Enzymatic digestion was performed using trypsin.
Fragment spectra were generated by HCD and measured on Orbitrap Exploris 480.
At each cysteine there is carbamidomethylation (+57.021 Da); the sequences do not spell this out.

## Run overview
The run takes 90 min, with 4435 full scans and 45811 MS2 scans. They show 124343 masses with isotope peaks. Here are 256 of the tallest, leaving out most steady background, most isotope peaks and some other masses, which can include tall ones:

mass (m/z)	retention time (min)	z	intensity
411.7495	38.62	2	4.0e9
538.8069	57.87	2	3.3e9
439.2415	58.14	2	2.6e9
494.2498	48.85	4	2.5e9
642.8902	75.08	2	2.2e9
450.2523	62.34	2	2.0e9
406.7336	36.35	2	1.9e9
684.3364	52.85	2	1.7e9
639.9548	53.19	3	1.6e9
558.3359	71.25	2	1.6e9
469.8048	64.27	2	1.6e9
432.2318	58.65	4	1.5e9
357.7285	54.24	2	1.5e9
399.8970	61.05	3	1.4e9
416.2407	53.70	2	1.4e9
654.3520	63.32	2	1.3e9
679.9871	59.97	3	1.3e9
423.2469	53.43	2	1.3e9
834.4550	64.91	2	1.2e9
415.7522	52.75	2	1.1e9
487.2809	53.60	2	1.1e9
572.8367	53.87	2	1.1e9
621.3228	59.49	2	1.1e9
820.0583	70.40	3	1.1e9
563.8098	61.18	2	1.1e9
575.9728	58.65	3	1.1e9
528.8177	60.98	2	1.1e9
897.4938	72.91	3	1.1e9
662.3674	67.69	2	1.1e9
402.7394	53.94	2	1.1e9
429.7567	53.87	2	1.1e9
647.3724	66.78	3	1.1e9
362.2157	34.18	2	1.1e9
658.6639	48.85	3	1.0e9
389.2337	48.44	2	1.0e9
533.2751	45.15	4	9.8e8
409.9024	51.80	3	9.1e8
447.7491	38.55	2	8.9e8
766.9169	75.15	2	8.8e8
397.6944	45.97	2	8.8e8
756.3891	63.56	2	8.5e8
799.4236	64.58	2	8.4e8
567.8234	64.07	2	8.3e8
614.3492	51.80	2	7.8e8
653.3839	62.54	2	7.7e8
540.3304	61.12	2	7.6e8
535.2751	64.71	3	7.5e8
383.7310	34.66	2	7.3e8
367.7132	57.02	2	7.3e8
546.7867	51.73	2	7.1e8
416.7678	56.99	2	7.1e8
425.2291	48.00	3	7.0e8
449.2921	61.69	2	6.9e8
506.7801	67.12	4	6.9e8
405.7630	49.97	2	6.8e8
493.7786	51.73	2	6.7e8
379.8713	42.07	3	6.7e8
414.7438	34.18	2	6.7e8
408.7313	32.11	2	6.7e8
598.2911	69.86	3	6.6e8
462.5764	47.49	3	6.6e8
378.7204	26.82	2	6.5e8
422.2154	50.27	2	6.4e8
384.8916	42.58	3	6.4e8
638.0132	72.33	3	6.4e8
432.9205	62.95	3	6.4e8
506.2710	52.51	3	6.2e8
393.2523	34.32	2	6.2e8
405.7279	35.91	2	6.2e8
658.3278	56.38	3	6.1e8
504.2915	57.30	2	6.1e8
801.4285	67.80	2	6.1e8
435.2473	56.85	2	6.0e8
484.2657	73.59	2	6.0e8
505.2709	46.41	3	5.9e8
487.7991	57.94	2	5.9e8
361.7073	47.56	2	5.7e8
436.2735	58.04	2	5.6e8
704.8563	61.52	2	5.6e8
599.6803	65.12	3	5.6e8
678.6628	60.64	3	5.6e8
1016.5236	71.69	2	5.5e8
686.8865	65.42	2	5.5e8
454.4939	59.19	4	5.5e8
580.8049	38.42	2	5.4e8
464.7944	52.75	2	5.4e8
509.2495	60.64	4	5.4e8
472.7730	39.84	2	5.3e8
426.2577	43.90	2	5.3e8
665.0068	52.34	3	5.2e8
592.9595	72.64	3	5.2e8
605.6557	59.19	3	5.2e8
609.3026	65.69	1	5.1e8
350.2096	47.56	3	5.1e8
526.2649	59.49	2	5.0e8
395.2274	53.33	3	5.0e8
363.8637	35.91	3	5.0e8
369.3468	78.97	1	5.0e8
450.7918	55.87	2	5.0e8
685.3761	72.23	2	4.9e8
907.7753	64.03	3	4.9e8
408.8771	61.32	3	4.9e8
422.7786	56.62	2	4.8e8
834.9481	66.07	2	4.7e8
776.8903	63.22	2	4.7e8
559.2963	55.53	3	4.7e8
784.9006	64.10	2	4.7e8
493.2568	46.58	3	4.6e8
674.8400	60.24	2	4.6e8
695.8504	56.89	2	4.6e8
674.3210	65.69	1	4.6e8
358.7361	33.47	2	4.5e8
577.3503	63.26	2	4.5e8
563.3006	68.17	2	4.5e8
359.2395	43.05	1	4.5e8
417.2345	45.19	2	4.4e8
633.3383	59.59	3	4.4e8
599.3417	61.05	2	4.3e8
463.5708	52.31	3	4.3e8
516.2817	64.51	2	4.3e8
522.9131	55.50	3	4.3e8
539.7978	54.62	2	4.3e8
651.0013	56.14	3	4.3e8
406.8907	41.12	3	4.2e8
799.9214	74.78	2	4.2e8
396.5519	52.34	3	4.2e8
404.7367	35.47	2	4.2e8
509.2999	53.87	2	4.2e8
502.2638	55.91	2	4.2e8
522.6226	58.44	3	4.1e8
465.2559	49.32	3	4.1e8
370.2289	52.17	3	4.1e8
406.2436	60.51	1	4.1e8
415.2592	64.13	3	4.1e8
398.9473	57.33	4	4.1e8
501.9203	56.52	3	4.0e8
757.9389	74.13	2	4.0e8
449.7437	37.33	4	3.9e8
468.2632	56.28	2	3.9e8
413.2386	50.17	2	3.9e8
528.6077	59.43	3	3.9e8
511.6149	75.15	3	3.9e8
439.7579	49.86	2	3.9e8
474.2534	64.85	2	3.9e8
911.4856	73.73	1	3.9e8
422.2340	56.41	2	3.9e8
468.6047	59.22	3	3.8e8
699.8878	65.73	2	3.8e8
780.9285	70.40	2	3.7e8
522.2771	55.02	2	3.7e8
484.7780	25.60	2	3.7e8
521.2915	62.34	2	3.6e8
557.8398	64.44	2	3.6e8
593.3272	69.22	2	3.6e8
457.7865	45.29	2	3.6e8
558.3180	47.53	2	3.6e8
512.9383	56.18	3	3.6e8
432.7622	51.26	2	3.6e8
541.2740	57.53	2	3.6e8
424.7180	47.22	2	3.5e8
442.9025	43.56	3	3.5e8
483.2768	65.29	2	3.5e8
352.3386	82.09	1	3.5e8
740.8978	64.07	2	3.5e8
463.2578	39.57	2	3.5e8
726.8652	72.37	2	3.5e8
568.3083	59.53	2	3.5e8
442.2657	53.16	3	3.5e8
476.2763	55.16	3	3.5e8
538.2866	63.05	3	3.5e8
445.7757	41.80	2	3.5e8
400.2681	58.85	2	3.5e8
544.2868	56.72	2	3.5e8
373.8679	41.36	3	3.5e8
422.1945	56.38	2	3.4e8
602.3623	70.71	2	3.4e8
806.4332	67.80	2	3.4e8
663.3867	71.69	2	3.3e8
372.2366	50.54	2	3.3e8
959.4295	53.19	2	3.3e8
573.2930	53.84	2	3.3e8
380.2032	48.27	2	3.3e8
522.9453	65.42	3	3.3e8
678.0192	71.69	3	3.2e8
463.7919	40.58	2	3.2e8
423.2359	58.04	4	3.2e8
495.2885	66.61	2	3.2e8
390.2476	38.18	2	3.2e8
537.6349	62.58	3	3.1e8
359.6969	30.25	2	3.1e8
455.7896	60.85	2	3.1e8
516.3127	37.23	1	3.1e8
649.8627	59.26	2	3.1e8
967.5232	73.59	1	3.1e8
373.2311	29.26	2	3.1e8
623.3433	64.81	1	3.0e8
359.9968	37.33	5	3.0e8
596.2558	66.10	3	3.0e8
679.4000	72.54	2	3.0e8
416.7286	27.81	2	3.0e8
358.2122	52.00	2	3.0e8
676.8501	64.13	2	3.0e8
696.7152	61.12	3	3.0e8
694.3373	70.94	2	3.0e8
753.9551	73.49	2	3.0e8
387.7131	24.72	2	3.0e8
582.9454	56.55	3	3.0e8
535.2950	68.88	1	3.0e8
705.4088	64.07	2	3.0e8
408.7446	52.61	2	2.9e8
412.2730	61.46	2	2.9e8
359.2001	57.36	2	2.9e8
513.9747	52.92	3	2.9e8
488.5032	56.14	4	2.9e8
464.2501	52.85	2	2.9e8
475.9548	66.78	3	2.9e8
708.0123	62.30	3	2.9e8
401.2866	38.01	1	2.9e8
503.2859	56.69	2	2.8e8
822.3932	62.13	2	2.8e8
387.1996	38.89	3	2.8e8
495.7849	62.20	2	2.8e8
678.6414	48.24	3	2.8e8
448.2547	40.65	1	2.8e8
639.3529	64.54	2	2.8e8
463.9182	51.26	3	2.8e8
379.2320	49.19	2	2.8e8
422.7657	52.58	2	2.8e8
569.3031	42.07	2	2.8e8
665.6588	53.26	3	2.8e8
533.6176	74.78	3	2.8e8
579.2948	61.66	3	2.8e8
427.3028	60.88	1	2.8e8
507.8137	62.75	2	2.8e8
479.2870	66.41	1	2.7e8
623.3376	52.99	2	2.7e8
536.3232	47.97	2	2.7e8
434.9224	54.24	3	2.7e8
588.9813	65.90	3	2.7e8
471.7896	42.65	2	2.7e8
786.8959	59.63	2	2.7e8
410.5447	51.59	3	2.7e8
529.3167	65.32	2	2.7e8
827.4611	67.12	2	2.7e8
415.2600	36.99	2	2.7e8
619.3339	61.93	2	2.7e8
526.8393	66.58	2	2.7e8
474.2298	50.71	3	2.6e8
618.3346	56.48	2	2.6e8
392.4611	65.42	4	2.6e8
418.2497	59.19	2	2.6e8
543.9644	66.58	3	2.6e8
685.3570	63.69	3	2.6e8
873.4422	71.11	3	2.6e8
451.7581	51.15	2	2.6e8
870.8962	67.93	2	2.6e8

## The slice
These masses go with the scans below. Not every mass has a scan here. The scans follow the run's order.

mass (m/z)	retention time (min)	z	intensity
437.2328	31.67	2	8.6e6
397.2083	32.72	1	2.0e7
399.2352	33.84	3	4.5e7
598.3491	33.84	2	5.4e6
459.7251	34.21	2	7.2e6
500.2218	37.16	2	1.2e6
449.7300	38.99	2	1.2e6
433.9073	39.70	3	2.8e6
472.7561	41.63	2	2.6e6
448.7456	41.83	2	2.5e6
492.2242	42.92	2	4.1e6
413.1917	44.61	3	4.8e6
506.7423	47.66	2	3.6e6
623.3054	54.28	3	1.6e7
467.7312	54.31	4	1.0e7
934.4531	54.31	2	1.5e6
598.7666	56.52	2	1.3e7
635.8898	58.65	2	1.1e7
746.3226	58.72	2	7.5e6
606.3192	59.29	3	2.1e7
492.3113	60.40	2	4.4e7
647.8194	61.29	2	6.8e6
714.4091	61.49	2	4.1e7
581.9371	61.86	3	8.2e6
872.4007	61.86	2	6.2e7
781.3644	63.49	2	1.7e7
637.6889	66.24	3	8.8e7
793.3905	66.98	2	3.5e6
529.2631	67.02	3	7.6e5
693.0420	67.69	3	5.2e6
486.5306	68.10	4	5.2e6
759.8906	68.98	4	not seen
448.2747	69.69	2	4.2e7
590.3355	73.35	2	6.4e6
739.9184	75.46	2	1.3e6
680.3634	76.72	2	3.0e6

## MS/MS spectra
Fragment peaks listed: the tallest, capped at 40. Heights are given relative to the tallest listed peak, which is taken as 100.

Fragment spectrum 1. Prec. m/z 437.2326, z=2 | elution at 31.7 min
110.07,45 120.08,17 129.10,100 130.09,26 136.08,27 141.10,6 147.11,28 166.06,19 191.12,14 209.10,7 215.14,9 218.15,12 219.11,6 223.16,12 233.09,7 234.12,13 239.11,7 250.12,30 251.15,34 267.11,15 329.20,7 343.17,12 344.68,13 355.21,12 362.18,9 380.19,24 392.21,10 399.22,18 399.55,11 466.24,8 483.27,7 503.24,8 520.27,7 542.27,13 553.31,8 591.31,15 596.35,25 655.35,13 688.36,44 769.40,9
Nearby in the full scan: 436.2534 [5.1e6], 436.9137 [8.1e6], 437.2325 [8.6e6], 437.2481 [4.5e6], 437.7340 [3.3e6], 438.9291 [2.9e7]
Best hit: NYLQHAK 99%
Peak assignments: [(147.11, "y1"), (218.15, "y2"), (355.21, "y3"), (483.27, "y4"), (596.35, "y5"), (129.10, "y1-H2O"), (130.09, "y1-NH3"), (466.24, "y4-NH3"), (250.12, "a2"), (542.27, "internal YLQH"), (110.07, "imm(H)"), (136.08, "imm(Y)")]
Probably mixed in: LHELKPAQGSTK (3+), giving b2 251.15, b3 380.19, y4 392.21, y5 520.27, y6 591.31, y7 688.36

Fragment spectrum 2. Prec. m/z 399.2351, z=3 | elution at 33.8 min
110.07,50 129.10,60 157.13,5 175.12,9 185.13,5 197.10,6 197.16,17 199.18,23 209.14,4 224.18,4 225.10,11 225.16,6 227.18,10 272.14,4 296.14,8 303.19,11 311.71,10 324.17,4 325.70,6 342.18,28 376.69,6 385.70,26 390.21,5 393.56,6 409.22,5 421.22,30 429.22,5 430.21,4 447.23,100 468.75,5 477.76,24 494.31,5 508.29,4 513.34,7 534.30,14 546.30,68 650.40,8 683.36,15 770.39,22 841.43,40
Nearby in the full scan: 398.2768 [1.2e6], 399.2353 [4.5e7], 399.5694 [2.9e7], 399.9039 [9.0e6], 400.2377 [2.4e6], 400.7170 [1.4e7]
Best hit: KLIASHVGTNR 99%
Peak assignments: [(175.12, "y1"), (390.21, "y3"), (447.23, "y4"), (546.30, "y5"), (683.36, "y6"), (342.18, "y6++"), (770.39, "y7"), (385.70, "y7++"), (841.43, "y8"), (421.22, "y8++"), (477.76, "y9++"), (534.30, "y10++"), (513.34, "b5"), (650.40, "b6"), (325.70, "b6++"), (272.14, "y2-NH3"), (429.22, "y4-H2O"), (430.21, "y4-NH3"), (376.69, "y7-H2O++"), (468.75, "y9-H2O++"), (224.18, "b2-H2O"), (225.16, "b2-NH3"), (393.56, "precursor-NH3+++"), (157.13, "internal IA-CO"), (185.13, "internal IA"), (197.10, "internal SH-CO"), (199.18, "internal LI-CO"), (225.10, "internal SH"), (227.18, "internal LI"), (296.14, "internal ASH"), (324.17, "internal SHV"), (409.22, "internal IASH"), (110.07, "imm(H)")]

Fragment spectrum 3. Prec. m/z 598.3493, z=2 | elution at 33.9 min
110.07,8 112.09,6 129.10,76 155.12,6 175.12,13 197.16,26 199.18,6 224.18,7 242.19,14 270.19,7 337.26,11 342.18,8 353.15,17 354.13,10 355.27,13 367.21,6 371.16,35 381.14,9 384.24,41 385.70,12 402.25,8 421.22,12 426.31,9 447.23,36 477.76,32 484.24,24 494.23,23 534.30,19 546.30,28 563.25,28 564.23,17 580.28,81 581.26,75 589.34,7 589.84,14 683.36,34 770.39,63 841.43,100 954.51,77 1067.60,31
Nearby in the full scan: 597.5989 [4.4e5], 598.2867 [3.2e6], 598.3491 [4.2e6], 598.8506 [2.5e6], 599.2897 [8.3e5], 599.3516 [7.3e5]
Same neutral mass as scan 2, at another charge and at about the same time. The peaks in common include that scan's y6, y6++, y7, y7++, y8, y8++, y9++ and y10++.
Best hit: KLIASHVGTNR 99%
Peak assignments: [(175.12, "y1"), (447.23, "y4"), (546.30, "y5"), (683.36, "y6"), (342.18, "y6++"), (770.39, "y7"), (385.70, "y7++"), (841.43, "y8"), (421.22, "y8++"), (954.51, "y9"), (477.76, "y9++"), (1067.60, "y10"), (534.30, "y10++"), (242.19, "b2"), (355.27, "b3"), (426.31, "b4"), (224.18, "b2-H2O"), (337.26, "b3-H2O"), (589.34, "precursor-H2O++"), (589.84, "precursor-NH3++"), (110.07, "imm(H)"), (112.09, "imm(R-NH3)")]

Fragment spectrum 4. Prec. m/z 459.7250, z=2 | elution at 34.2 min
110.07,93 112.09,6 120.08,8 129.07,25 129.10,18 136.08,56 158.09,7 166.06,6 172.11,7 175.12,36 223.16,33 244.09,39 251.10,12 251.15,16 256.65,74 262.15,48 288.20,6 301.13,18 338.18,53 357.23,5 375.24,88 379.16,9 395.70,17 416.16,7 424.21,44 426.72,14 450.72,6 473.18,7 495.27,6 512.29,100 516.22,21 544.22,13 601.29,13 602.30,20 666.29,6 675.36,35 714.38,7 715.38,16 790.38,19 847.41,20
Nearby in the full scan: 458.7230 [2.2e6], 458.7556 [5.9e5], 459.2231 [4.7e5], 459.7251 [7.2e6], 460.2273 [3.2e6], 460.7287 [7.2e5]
Best hit: AGDYHISR 99%
Peak assignments: [(175.12, "y1"), (262.15, "y2"), (375.24, "y3"), (512.29, "y4"), (256.65, "y4++"), (675.36, "y5"), (338.18, "y5++"), (790.38, "y6"), (395.70, "y6++"), (847.41, "y7"), (424.21, "y7++"), (129.07, "b2"), (244.09, "b3"), (544.22, "b5"), (158.09, "y1-NH3"), (357.23, "y3-H2O"), (495.27, "y4-NH3"), (516.22, "a5"), (450.72, "precursor-H2O++"), (223.16, "internal HI-CO"), (251.15, "internal HI"), (301.13, "internal YH"), (416.16, "internal DYH"), (473.18, "internal GDYH"), (110.07, "imm(H)"), (112.09, "imm(R-NH3)"), (136.08, "imm(Y)")]

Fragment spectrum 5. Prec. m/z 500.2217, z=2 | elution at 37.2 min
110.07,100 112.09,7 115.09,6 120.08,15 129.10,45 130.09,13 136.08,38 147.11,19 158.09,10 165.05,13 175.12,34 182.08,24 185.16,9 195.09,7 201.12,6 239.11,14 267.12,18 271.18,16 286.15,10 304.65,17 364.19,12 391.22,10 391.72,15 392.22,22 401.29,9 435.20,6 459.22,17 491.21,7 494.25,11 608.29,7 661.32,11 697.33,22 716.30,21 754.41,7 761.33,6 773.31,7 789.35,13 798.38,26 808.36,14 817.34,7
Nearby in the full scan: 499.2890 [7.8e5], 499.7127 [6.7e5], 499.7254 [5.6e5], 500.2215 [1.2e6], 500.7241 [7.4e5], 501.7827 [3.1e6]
Best hit: HTFEYM[Oxidation]R 80%
Peak assignments: [(175.12, "y1"), (761.33, "y5"), (239.11, "b2"), (158.09, "y1-NH3"), (697.33, "y5-CH4SO"), (798.38, "y6-CH4SO"), (491.21, "precursor-H2O++"), (110.07, "imm(H)"), (112.09, "imm(R-NH3)"), (120.08, "imm(F)"), (136.08, "imm(Y)")]

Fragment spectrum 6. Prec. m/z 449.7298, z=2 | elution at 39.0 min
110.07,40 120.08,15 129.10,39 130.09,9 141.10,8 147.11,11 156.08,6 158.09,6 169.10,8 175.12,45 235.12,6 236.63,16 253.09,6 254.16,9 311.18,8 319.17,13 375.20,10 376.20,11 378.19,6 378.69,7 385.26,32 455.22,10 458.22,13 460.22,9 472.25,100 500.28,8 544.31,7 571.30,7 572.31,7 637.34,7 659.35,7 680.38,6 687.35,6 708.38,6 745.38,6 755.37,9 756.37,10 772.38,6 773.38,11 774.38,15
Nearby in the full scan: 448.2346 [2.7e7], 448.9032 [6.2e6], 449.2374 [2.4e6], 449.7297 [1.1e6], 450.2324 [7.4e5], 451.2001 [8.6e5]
Best hit: FNHDPLR 99%
Peak assignments: [(175.12, "y1"), (385.26, "y3"), (500.28, "y4"), (637.34, "y5"), (319.17, "y5++"), (376.20, "y6++"), (158.09, "y1-NH3"), (110.07, "imm(H)"), (120.08, "imm(F)")]
Probably mixed in: RPGM[Oxidation]INSVPAER (3+), giving b2 254.16, b3 311.18, y3 375.20, b4 458.22, y4 472.25, b5 571.30, b7 772.38

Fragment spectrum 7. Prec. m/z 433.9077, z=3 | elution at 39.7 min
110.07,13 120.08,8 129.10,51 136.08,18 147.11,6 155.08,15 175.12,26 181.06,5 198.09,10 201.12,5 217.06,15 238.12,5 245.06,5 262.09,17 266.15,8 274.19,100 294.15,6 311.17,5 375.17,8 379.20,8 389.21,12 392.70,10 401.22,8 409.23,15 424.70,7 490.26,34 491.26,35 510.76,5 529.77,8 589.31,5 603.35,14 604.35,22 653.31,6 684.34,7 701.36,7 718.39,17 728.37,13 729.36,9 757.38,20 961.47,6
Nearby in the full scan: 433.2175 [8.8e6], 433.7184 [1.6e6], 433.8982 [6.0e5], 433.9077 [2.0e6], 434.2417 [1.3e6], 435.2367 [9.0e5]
Best hit: KIPGFPNHPHR 99%
Peak assignments: [(175.12, "y1"), (409.23, "y3"), (757.38, "y6"), (379.20, "y6++"), (961.47, "y8"), (529.77, "y9++"), (110.07, "imm(H)"), (120.08, "imm(F)")]

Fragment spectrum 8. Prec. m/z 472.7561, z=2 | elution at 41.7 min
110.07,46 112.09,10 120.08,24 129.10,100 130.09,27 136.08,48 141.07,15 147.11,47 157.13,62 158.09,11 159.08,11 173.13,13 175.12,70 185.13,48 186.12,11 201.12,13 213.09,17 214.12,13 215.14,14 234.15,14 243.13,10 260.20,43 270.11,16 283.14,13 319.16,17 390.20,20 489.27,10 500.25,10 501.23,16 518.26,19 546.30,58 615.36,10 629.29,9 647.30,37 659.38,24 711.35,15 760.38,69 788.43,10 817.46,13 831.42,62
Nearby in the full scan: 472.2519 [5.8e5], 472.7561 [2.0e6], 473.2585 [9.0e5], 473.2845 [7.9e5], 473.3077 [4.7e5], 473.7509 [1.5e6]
Best hit: IALEQAGDK 99%
Peak assignments: [(147.11, "y1"), (319.16, "y3"), (390.20, "y4"), (518.26, "y5"), (647.30, "y6"), (760.38, "y7"), (831.42, "y8"), (185.13, "b2"), (129.10, "y1-H2O"), (130.09, "y1-NH3"), (500.25, "y5-H2O"), (501.23, "y5-NH3"), (629.29, "y6-H2O"), (157.13, "a2"), (215.14, "internal LE-CO"), (243.13, "internal LE")]

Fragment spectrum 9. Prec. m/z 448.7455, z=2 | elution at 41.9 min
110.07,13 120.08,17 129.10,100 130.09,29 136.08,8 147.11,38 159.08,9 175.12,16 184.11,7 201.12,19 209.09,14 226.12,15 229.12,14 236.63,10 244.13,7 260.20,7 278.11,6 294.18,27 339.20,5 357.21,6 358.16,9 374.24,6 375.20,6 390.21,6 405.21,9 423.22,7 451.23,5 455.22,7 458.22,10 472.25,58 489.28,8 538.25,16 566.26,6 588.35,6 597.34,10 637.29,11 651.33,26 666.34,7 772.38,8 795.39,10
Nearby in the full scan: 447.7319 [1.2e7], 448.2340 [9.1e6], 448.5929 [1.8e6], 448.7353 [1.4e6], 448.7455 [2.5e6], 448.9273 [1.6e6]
Best hit: DALHEAIK 98%
Peak assignments: [(147.11, "y1"), (260.20, "y2"), (597.34, "y5"), (566.26, "b5"), (637.29, "b6"), (129.10, "y1-H2O"), (130.09, "y1-NH3"), (159.08, "a2"), (451.23, "internal ALHE"), (110.07, "imm(H)")]

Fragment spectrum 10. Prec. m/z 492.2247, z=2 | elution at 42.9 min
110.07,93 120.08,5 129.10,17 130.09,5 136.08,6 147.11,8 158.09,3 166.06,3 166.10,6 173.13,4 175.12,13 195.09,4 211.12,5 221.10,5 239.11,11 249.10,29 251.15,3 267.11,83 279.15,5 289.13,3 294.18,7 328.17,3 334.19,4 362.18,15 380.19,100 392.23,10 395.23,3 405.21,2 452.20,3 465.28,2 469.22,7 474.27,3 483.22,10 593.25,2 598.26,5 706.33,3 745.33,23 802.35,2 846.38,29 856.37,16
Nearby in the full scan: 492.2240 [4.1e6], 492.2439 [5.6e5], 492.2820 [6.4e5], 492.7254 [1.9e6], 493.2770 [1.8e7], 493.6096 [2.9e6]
Best hit: HTFEYMR 99%
Peak assignments: [(175.12, "y1"), (469.22, "y3"), (598.26, "y4"), (745.33, "y5"), (846.38, "y6"), (239.11, "b2"), (158.09, "y1-NH3"), (289.13, "y2-NH3"), (452.20, "y3-NH3"), (221.10, "b2-H2O"), (211.12, "a2"), (483.22, "precursor-H2O++"), (110.07, "imm(H)"), (120.08, "imm(F)"), (136.08, "imm(Y)")]

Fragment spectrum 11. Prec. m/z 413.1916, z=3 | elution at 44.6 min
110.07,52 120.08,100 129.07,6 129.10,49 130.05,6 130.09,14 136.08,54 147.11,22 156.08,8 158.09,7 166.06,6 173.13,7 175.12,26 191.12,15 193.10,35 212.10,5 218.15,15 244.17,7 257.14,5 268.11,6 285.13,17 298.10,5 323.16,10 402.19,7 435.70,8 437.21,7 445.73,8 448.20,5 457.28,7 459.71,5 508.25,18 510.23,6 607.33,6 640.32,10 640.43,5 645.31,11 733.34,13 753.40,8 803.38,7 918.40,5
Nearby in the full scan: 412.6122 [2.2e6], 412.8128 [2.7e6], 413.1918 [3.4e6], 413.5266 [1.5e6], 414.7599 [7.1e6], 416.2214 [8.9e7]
Best hit: FATDGTHAFDR 99%
Peak assignments: [(175.12, "y1"), (437.21, "y3"), (508.25, "y4"), (645.31, "y5"), (323.16, "y5++"), (803.38, "y7"), (402.19, "y7++"), (918.40, "y8"), (459.71, "y8++"), (510.23, "y9++"), (158.09, "y1-NH3"), (191.12, "a2"), (110.07, "imm(H)"), (120.08, "imm(F)")]

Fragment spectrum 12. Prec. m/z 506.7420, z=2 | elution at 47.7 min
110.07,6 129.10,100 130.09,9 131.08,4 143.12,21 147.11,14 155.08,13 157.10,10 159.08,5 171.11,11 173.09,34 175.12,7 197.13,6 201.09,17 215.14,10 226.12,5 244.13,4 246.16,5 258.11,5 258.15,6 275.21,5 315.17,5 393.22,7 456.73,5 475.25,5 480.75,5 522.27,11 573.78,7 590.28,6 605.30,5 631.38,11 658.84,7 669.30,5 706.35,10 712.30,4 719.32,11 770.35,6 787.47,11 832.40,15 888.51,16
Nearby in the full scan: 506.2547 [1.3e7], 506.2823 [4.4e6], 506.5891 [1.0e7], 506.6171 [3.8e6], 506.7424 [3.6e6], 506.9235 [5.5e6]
Best hit: ELTM[Oxidation]EFAR 90%
Peak assignments: [(175.12, "y1"), (246.16, "y2"), (393.22, "y3"), (522.27, "y4"), (669.30, "y5"), (770.35, "y6"), (605.30, "y5-CH4SO"), (706.35, "y6-CH4SO"), (215.14, "a2")]
Probably mixed in: AEGIADKLEDQAEK (3+), giving y1 147.11, b2 201.09, b3 258.11, y4 475.25, y5 590.28, y6 719.32, y7 832.40

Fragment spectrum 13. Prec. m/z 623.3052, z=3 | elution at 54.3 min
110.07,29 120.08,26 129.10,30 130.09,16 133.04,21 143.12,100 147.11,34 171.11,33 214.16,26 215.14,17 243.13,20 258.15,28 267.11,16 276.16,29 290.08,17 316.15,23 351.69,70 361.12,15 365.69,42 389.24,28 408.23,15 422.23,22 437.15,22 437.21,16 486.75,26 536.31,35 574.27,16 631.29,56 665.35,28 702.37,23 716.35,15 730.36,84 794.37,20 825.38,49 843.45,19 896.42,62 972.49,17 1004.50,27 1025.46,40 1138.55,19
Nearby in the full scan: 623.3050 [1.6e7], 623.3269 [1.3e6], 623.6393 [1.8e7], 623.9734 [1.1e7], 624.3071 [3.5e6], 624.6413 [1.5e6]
Best hit: AVEHHGVLEACEFLEK 99%
Peak assignments: [(147.11, "y1"), (276.16, "y2"), (389.24, "y3"), (536.31, "y4"), (665.35, "y5"), (825.38, "y6"), (896.42, "y7"), (1025.46, "y8"), (1138.55, "y9"), (716.35, "y12++"), (171.11, "b2"), (437.21, "b4"), (574.27, "b5"), (631.29, "b6"), (316.15, "b6++"), (730.36, "b7"), (365.69, "b7++"), (843.45, "b8"), (422.23, "b8++"), (972.49, "b9"), (486.75, "b9++"), (129.10, "y1-H2O"), (130.09, "y1-NH3"), (258.15, "y2-H2O"), (143.12, "a2"), (702.37, "a7"), (215.14, "internal LE-CO"), (243.13, "internal LE"), (267.11, "internal EH"), (290.08, "internal CE"), (361.12, "internal EAC"), (437.15, "internal CEF"), (110.07, "imm(H)"), (120.08, "imm(F)"), (133.04, "imm(C(cam))")]

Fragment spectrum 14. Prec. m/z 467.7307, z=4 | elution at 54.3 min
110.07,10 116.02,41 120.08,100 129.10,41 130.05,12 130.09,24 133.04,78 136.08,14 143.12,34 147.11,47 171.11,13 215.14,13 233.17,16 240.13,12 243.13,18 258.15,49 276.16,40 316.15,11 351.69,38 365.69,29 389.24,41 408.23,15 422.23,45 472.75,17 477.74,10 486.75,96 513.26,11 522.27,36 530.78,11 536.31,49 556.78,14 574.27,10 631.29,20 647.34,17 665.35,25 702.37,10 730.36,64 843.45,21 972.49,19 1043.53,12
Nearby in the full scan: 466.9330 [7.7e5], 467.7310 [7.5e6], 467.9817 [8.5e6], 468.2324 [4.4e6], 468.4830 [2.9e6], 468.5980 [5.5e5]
The same neutral mass as scan 13, in a different charge state and at about the same time. Shared peaks include scan 13's b8++, b9, b9++, y1, y2, y3, y4 and y5.
Best hit: AVEHHGVLEACEFLEK 99%
Peak assignments: [(147.11, "y1"), (276.16, "y2"), (389.24, "y3"), (536.31, "y4"), (665.35, "y5"), (171.11, "b2"), (574.27, "b5"), (631.29, "b6"), (316.15, "b6++"), (730.36, "b7"), (365.69, "b7++"), (843.45, "b8"), (422.23, "b8++"), (972.49, "b9"), (486.75, "b9++"), (1043.53, "b10"), (522.27, "b10++"), (129.10, "y1-H2O"), (130.09, "y1-NH3"), (258.15, "y2-H2O"), (647.34, "y5-H2O"), (477.74, "b9-H2O++"), (513.26, "b10-H2O++"), (143.12, "a2"), (702.37, "a7"), (215.14, "internal LE-CO"), (243.13, "internal LE"), (110.07, "imm(H)"), (120.08, "imm(F)"), (133.04, "imm(C(cam))")]

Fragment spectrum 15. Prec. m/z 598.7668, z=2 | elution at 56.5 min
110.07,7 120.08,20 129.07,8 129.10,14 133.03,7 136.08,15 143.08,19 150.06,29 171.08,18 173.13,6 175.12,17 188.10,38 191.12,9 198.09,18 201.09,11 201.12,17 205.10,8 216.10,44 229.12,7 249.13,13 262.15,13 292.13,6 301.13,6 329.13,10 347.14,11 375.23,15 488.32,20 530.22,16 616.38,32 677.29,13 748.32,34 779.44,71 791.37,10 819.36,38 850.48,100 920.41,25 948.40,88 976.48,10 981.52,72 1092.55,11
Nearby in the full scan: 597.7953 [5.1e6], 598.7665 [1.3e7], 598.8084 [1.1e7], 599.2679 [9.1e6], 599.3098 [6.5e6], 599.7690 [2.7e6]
Best hit: REEDFAAEVM 99%
Peak assignments: [(150.06, "y1"), (249.13, "y2"), (530.22, "b4"), (677.29, "b5"), (748.32, "b6"), (819.36, "b7"), (948.40, "b8"), (791.37, "a7"), (920.41, "a8"), (120.08, "imm(F)")]

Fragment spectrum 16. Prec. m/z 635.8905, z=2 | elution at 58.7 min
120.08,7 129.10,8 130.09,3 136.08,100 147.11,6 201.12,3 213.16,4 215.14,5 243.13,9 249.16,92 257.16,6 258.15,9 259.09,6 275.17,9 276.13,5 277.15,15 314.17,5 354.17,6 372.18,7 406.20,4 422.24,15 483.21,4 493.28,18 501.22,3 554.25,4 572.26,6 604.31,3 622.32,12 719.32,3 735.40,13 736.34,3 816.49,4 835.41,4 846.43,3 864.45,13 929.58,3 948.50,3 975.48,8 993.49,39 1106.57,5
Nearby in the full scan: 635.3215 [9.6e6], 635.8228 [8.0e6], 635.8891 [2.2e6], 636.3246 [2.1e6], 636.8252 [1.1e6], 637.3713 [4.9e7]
Best hit: EVILTIEGLKR 60%; LEAKLKEIAQK 15%
Peak assignments, taking the likeliest candidate: [(816.49, "y7"), (929.58, "y8"), (201.12, "a2")]
Probably mixed in: YIEELEAFQK (2+), giving y1 147.11, y2 275.17, b2 277.15, b3 406.20, y3 422.24, y4 493.28, y5 622.32, y6 735.40, y7 864.45, y8 993.49, y9 1106.57

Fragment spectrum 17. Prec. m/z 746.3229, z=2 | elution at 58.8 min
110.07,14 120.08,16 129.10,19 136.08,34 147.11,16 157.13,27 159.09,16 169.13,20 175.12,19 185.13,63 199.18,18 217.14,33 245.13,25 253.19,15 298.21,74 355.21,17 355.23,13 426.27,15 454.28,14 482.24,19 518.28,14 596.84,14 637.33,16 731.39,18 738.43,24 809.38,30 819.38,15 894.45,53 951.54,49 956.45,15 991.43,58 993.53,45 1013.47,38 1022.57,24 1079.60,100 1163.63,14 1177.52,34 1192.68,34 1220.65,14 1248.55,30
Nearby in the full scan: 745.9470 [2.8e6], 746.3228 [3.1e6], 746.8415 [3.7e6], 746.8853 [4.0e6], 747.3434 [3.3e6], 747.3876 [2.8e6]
Best hit: EGEYGFGDIAYDR 90%
Peak assignments: [(175.12, "y1"), (637.33, "y5"), (809.38, "y7"), (956.45, "y8"), (1013.47, "y9"), (120.08, "imm(F)"), (136.08, "imm(Y)")]
Probably mixed in: ALIIGAGGVANVVAHK (2+), giving y1 147.11, b2 185.13, b3 298.21, y3 355.21, y4 454.28, y7 738.43, y10 951.54, y11 1022.57, y12 1079.60, y13 1192.68

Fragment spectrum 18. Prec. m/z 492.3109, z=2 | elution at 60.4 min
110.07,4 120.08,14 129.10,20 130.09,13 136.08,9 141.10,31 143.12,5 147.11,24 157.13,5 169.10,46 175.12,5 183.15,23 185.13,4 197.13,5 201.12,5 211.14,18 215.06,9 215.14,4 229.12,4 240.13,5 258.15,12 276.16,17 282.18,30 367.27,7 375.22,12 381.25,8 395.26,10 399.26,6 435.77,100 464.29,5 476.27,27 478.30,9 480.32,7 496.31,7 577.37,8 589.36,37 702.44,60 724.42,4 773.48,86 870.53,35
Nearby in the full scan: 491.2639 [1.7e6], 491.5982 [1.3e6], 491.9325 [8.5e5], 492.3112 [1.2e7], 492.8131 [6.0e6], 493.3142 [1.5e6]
Best hit: LPALLTVEK 99%
Peak assignments: [(147.11, "y1"), (276.16, "y2"), (375.22, "y3"), (476.27, "y4"), (589.36, "y5"), (702.44, "y6"), (773.48, "y7"), (870.53, "y8"), (435.77, "y8++"), (211.14, "b2"), (282.18, "b3"), (395.26, "b4"), (129.10, "y1-H2O"), (130.09, "y1-NH3"), (258.15, "y2-H2O"), (183.15, "a2"), (367.27, "a4"), (141.10, "internal PA-CO"), (157.13, "internal AL-CO"), (169.10, "internal PA"), (185.13, "internal AL"), (197.13, "internal LT-H2O"), (201.12, "internal TV"), (215.14, "internal LT"), (229.12, "internal VE"), (399.26, "internal ALLT"), (496.31, "internal PALLT")]

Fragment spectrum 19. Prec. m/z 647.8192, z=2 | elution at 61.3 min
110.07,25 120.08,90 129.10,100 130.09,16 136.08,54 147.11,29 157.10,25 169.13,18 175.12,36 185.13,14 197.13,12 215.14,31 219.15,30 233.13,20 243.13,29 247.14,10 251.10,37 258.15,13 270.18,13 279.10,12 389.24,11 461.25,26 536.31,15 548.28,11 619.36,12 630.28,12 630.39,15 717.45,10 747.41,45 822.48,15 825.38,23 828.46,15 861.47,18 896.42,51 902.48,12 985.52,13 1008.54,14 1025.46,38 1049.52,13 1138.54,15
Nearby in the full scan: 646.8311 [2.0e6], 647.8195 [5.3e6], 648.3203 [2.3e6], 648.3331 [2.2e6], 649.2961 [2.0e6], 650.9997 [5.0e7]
Against scan 14, this peptide measures about 573.27 Da lighter. The peaks in common include that scan's y1, y3 and y4. Moved by the same mass: scan 14's b7 to 157.10 (b2 here), b8 to 270.18 (b3 here).
Best hit: GVLEACEFLEK 99%
Peak assignments: [(147.11, "y1"), (389.24, "y3"), (536.31, "y4"), (825.38, "y6"), (896.42, "y7"), (1025.46, "y8"), (1138.54, "y9"), (157.10, "b2"), (270.18, "b3"), (130.09, "y1-NH3"), (258.15, "y2-H2O"), (129.10, "a2"), (215.14, "internal LE-CO"), (243.13, "internal LE"), (120.08, "imm(F)")]

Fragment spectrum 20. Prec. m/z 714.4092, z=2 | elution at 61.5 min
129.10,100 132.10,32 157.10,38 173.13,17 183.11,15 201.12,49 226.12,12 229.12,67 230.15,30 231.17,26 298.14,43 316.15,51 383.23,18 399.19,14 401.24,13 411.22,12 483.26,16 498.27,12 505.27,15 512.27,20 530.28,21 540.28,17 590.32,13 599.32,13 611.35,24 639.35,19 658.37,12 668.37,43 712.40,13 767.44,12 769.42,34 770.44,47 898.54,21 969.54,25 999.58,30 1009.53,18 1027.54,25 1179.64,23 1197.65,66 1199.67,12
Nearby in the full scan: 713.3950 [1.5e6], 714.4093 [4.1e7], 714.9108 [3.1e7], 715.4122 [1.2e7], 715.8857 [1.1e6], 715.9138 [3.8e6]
Best hit: LDSLTKPQGSLGVL 99%
Peak assignments: [(132.10, "y1"), (231.17, "y2"), (770.44, "y8"), (898.54, "y9"), (999.58, "y10"), (229.12, "b2"), (316.15, "b3"), (530.28, "b5"), (658.37, "b6"), (1027.54, "b10"), (1197.65, "b12"), (298.14, "b3-H2O"), (411.22, "b4-H2O"), (512.27, "b5-H2O"), (1009.53, "b10-H2O"), (505.27, "b10-H2O++"), (1179.64, "b12-H2O"), (590.32, "b12-H2O++"), (201.12, "a2"), (129.10, "internal GV-CO"), (157.10, "internal GV"), (226.12, "internal PQ"), (230.15, "internal TK"), (483.26, "internal PQGSL"), (540.28, "internal PQGSLG")]

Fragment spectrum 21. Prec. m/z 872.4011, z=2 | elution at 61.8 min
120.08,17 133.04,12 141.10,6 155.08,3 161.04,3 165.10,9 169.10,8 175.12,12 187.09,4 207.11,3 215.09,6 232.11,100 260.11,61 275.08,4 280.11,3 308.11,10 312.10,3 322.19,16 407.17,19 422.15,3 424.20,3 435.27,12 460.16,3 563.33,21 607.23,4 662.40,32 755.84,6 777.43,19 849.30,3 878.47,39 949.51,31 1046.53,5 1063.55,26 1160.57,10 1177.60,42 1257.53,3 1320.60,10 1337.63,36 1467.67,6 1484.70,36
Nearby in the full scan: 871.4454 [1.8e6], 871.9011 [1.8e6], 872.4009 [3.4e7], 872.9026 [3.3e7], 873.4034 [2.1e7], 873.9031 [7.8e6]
Best hit: CVFCNNATDVQIFR 99%
Peak assignments: [(175.12, "y1"), (322.19, "y2"), (435.27, "y3"), (563.33, "y4"), (662.40, "y5"), (777.43, "y6"), (878.47, "y7"), (949.51, "y8"), (1063.55, "y9"), (1177.60, "y10"), (1337.63, "y11"), (1484.70, "y12"), (260.11, "b2"), (407.17, "b3"), (1046.53, "y9-NH3"), (1160.57, "y10-NH3"), (1320.60, "y11-NH3"), (1467.67, "y12-NH3"), (849.30, "b7-NH3"), (133.04, "a1"), (232.11, "a2"), (275.08, "internal CN"), (280.11, "internal FC-CO"), (308.11, "internal FC"), (422.15, "internal FCN"), (460.16, "internal CNNA"), (120.08, "imm(F)")]

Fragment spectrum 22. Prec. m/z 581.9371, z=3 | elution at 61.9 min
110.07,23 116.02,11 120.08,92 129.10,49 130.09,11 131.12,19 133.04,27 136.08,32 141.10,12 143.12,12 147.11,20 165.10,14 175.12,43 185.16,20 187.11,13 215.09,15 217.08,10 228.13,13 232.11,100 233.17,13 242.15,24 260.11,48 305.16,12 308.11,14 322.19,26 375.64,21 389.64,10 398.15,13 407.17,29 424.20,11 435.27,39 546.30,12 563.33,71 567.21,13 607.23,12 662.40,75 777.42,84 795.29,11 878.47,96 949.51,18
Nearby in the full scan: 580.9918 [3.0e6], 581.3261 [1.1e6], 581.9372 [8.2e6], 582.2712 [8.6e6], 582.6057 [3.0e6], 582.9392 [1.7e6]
Same neutral mass as scan 21, at another charge and at about the same time. Recurring here: scan 21's y1, y2, y3, y4, y5, y6, y7 and y8.
Best hit: CVFCNNATDVQIFR 99%
Peak assignments: [(175.12, "y1"), (322.19, "y2"), (435.27, "y3"), (563.33, "y4"), (662.40, "y5"), (777.42, "y6"), (878.47, "y7"), (949.51, "y8"), (260.11, "b2"), (407.17, "b3"), (567.21, "b4"), (795.29, "b6"), (305.16, "y2-NH3"), (546.30, "y4-NH3"), (133.04, "a1"), (232.11, "a2"), (217.08, "internal TD"), (228.13, "internal VQ"), (242.15, "internal QI"), (308.11, "internal FC"), (120.08, "imm(F)")]

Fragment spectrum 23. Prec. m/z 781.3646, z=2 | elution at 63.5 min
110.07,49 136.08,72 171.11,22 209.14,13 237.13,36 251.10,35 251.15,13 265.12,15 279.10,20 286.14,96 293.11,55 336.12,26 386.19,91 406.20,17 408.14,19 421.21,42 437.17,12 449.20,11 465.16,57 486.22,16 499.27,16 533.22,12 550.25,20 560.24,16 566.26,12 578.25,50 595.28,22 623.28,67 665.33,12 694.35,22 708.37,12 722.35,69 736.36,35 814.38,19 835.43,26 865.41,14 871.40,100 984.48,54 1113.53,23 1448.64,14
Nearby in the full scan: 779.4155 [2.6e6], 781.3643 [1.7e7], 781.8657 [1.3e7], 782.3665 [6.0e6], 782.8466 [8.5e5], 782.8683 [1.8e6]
Best hit: IGDYEIGGEEIHVM 99%
Peak assignments: [(386.19, "y3"), (499.27, "y4"), (814.38, "y7"), (871.40, "y8"), (984.48, "y9"), (1113.53, "y10"), (1448.64, "y13"), (171.11, "b2"), (286.14, "b3"), (449.20, "b4"), (578.25, "b5"), (560.24, "b5-H2O"), (421.21, "a4"), (550.25, "a5"), (209.14, "internal HV-CO"), (237.13, "internal HV"), (251.10, "internal DY-CO"), (251.15, "internal IH"), (265.12, "internal YE-CO"), (279.10, "internal DY"), (293.11, "internal YE"), (336.12, "internal GDY"), (406.20, "internal YEI"), (408.14, "internal DYE"), (465.16, "internal GDYE"), (110.07, "imm(H)"), (136.08, "imm(Y)")]

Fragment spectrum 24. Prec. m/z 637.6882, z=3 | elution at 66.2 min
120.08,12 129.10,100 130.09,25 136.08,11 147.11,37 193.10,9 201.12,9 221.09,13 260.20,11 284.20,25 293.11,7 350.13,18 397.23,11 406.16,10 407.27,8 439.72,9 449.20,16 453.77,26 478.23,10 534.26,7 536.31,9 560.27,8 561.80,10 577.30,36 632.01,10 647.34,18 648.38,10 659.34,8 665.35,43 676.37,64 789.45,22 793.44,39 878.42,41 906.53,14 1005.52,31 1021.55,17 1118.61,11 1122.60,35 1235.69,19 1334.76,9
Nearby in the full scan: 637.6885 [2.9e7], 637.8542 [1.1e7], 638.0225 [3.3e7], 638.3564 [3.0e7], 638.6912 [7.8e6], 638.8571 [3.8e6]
Best hit: unknown

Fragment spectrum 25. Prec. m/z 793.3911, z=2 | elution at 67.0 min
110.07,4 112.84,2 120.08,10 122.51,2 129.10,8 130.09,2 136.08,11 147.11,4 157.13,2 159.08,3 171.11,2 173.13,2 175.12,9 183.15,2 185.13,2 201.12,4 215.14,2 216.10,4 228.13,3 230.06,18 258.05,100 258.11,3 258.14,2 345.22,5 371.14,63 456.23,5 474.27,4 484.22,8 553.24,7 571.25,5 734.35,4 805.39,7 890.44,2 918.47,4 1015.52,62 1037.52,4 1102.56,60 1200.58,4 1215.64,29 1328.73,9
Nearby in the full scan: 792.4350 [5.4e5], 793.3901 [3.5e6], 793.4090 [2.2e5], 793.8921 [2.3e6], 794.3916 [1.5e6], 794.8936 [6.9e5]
Best hit: SAVQYFEELETAAK 90%
Peak assignments: [(147.11, "y1"), (890.44, "y8"), (1037.52, "y9"), (1200.58, "y10"), (159.08, "b2"), (258.14, "b3"), (129.10, "y1-H2O"), (130.09, "y1-NH3"), (201.12, "y2-NH3"), (120.08, "imm(F)"), (136.08, "imm(Y)")]

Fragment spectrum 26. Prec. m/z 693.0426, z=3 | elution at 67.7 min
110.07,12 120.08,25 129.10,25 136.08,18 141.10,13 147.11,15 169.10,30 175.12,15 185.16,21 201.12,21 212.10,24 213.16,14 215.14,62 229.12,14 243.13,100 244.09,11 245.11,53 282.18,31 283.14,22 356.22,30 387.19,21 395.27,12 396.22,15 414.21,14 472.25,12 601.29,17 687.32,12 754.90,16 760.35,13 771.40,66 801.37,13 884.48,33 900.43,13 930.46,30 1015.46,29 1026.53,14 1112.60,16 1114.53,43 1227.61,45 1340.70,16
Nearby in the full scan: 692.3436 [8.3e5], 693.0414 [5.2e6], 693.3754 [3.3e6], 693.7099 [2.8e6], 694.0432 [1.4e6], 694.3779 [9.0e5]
Best hit: LELVNPAIIVDVNHANSMK 99%
Peak assignments: [(147.11, "y1"), (687.32, "y6"), (801.37, "y7"), (900.43, "y8"), (1015.46, "y9"), (1114.53, "y10"), (1227.61, "y11"), (1340.70, "y12"), (754.90, "y14++"), (243.13, "b2"), (356.22, "b3"), (129.10, "y1-H2O"), (215.14, "a2"), (141.10, "internal PA-CO"), (169.10, "internal PA"), (185.16, "internal LV-CO"), (212.10, "internal NP"), (213.16, "internal LV"), (282.18, "internal PAI"), (283.14, "internal NPA"), (395.27, "internal PAII"), (396.22, "internal NPAI"), (110.07, "imm(H)")]

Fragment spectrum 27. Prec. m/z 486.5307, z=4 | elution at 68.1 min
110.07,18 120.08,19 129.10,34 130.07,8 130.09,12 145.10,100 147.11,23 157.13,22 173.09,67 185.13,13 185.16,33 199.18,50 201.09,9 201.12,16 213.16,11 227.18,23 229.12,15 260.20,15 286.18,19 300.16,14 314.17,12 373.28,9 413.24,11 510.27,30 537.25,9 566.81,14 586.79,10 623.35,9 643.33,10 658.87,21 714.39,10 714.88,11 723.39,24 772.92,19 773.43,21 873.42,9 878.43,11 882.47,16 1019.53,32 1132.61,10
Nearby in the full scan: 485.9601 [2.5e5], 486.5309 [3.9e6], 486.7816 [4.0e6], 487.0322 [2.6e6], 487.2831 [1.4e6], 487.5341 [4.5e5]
Best hit: TALLVEALIHENHELLK 99%
Peak assignments: [(147.11, "y1"), (260.20, "y2"), (373.28, "y3"), (882.47, "y7"), (1019.53, "y8"), (510.27, "y8++"), (1132.61, "y9"), (566.81, "y9++"), (623.35, "y10++"), (658.87, "y11++"), (723.39, "y12++"), (772.92, "y13++"), (173.09, "b2"), (286.18, "b3"), (129.10, "y1-H2O"), (130.09, "y1-NH3"), (714.39, "y12-H2O++"), (714.88, "y12-NH3++"), (145.10, "a2"), (157.13, "internal AL-CO"), (185.13, "internal AL"), (185.16, "internal LV-CO"), (199.18, "internal LL-CO"), (201.09, "internal EA"), (201.12, "internal VE-CO"), (213.16, "internal LV"), (227.18, "internal LL"), (229.12, "internal VE"), (300.16, "internal VEA"), (314.17, "internal EAL"), (413.24, "internal LVEA"), (110.07, "imm(H)"), (773.43, "y13++ 13C")]

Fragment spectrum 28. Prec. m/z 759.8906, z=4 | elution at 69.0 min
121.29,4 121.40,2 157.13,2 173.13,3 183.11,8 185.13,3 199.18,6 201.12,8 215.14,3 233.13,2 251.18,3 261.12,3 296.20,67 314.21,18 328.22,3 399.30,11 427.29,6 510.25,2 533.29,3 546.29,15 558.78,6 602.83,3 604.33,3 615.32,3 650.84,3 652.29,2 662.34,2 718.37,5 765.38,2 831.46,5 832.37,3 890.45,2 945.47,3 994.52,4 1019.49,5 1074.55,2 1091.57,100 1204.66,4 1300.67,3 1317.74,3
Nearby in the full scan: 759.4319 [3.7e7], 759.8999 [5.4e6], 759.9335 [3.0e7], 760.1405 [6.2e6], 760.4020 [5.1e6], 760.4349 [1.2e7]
Best hit: LAAEQASVPVALHLDHGTSFVQIMSCVR 60%
Peak assignments: [(261.12, "y4++"), (652.29, "y5"), (765.38, "y6"), (185.13, "b2"), (604.33, "b18+++"), (157.13, "a2")]

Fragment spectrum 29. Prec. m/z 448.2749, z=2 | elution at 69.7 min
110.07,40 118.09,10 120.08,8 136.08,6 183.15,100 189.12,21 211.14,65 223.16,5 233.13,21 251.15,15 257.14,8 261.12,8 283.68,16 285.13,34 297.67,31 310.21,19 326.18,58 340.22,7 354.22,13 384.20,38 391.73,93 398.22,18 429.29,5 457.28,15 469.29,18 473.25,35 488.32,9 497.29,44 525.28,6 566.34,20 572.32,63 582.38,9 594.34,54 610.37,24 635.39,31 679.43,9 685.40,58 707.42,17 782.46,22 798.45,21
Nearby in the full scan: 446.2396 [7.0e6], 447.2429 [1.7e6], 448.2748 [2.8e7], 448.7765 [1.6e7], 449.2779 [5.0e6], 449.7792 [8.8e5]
Best hit: LPLVFHLG 99%
Peak assignments: [(189.12, "y2"), (326.18, "y3"), (473.25, "y4"), (572.32, "y5"), (685.40, "y6"), (782.46, "y7"), (391.73, "y7++"), (211.14, "b2"), (707.42, "b6"), (354.22, "b6++"), (183.15, "a2"), (679.43, "a6"), (223.16, "internal HL-CO"), (251.15, "internal HL"), (257.14, "internal FH-CO"), (285.13, "internal FH"), (310.21, "internal PLV"), (384.20, "internal VFH"), (398.22, "internal FHL"), (457.28, "internal PLVF"), (497.29, "internal LVFH"), (594.34, "internal PLVFH"), (110.07, "imm(H)"), (120.08, "imm(F)")]

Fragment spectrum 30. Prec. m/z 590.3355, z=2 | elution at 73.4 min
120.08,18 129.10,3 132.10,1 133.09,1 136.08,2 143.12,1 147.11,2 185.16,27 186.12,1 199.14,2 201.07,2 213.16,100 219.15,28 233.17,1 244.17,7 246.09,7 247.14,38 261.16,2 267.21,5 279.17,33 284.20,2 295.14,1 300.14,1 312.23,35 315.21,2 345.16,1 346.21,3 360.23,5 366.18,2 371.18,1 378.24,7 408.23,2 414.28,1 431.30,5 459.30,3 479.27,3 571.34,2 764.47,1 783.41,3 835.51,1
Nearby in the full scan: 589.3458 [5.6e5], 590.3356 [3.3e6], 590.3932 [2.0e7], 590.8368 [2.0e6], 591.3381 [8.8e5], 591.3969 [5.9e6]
Best hit: MNVAFFLIPK 90%
Peak assignments: [(147.11, "y1"), (244.17, "y2"), (764.47, "y6"), (835.51, "y7"), (246.09, "b2"), (345.16, "b3"), (129.10, "y1-H2O"), (120.08, "imm(F)")]

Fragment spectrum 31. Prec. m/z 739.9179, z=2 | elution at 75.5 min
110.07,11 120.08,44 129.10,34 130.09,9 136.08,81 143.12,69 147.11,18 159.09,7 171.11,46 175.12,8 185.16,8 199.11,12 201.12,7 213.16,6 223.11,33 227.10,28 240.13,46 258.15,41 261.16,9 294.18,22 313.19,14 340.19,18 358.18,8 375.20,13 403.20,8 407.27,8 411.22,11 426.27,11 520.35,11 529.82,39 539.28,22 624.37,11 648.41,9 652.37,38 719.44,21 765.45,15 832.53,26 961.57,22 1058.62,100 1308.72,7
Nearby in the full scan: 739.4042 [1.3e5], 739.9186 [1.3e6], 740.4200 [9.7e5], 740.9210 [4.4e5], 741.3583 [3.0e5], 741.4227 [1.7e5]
Best hit: GISYPELAQLIFK 99%
Peak assignments: [(147.11, "y1"), (294.18, "y2"), (407.27, "y3"), (520.35, "y4"), (648.41, "y5"), (719.44, "y6"), (832.53, "y7"), (961.57, "y8"), (1058.62, "y9"), (529.82, "y9++"), (1308.72, "y11"), (171.11, "b2"), (258.15, "b3"), (129.10, "y1-H2O"), (130.09, "y1-NH3"), (240.13, "b3-H2O"), (403.20, "b4-H2O"), (143.12, "a2"), (199.11, "internal PE-CO"), (201.12, "internal IS"), (227.10, "internal PE"), (261.16, "internal IF"), (313.19, "internal LAQ"), (340.19, "internal PEL"), (411.22, "internal PELA"), (426.27, "internal LAQL"), (539.28, "internal PELAQ"), (652.37, "internal PELAQL"), (120.08, "imm(F)"), (136.08, "imm(Y)")]

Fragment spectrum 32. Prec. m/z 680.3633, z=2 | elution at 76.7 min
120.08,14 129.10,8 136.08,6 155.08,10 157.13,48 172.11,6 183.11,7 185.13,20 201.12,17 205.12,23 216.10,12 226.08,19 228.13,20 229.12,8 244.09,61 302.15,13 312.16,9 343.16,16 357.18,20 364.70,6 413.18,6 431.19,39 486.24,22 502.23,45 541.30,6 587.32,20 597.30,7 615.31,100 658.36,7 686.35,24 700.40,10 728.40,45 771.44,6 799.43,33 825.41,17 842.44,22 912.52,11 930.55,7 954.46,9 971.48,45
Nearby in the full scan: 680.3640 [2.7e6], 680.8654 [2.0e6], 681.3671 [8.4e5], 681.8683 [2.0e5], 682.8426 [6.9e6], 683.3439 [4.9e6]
Best hit: ALPGFEALINEVS 99%
Peak assignments: [(205.12, "y2"), (185.13, "b2"), (615.31, "b6"), (686.35, "b7"), (799.43, "b8"), (912.52, "b9"), (597.30, "b6-H2O"), (157.13, "a2"), (587.32, "a6"), (658.36, "a7"), (771.44, "a8"), (302.15, "internal PGF"), (343.16, "internal NEV"), (357.18, "internal INE"), (431.19, "internal PGFE"), (502.23, "internal PGFEA"), (120.08, "imm(F)")]

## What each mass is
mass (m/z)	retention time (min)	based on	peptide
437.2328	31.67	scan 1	NYLQHAK
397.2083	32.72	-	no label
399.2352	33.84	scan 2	KLIASHVGTNR
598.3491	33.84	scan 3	KLIASHVGTNR
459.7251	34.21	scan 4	AGDYHISR
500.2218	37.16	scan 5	HTFEYM[Oxidation]R (uncertain)
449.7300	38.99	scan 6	FNHDPLR
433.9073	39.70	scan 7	KIPGFPNHPHR
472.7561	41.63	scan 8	IALEQAGDK
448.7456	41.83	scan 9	DALHEAIK
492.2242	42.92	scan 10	HTFEYMR
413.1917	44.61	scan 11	FATDGTHAFDR
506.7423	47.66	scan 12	ELTM[Oxidation]EFAR
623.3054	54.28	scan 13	AVEHHGVLEACEFLEK
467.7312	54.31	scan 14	AVEHHGVLEACEFLEK
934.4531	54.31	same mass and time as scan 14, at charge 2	AVEHHGVLEACEFLEK
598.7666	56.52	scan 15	REEDFAAEVM
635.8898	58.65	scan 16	EVILTIEGLKR (uncertain)
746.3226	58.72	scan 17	EGEYGFGDIAYDR
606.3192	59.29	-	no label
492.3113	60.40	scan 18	LPALLTVEK
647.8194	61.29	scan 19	GVLEACEFLEK
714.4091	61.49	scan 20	LDSLTKPQGSLGVL
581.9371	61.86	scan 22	CVFCNNATDVQIFR
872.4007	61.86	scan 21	CVFCNNATDVQIFR
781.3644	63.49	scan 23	IGDYEIGGEEIHVM
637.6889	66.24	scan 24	no label
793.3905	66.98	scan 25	SAVQYFEELETAAK
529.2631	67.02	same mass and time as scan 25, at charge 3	SAVQYFEELETAAK
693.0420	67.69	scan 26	LELVNPAIIVDVNHANSMK
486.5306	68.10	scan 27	TALLVEALIHENHELLK
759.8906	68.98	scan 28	LAAEQASVPVALHLDHGTSFVQIMSCVR (uncertain)
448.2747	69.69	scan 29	LPLVFHLG
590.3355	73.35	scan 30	MNVAFFLIPK
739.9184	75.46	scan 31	GISYPELAQLIFK
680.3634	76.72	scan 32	ALPGFEALINEVS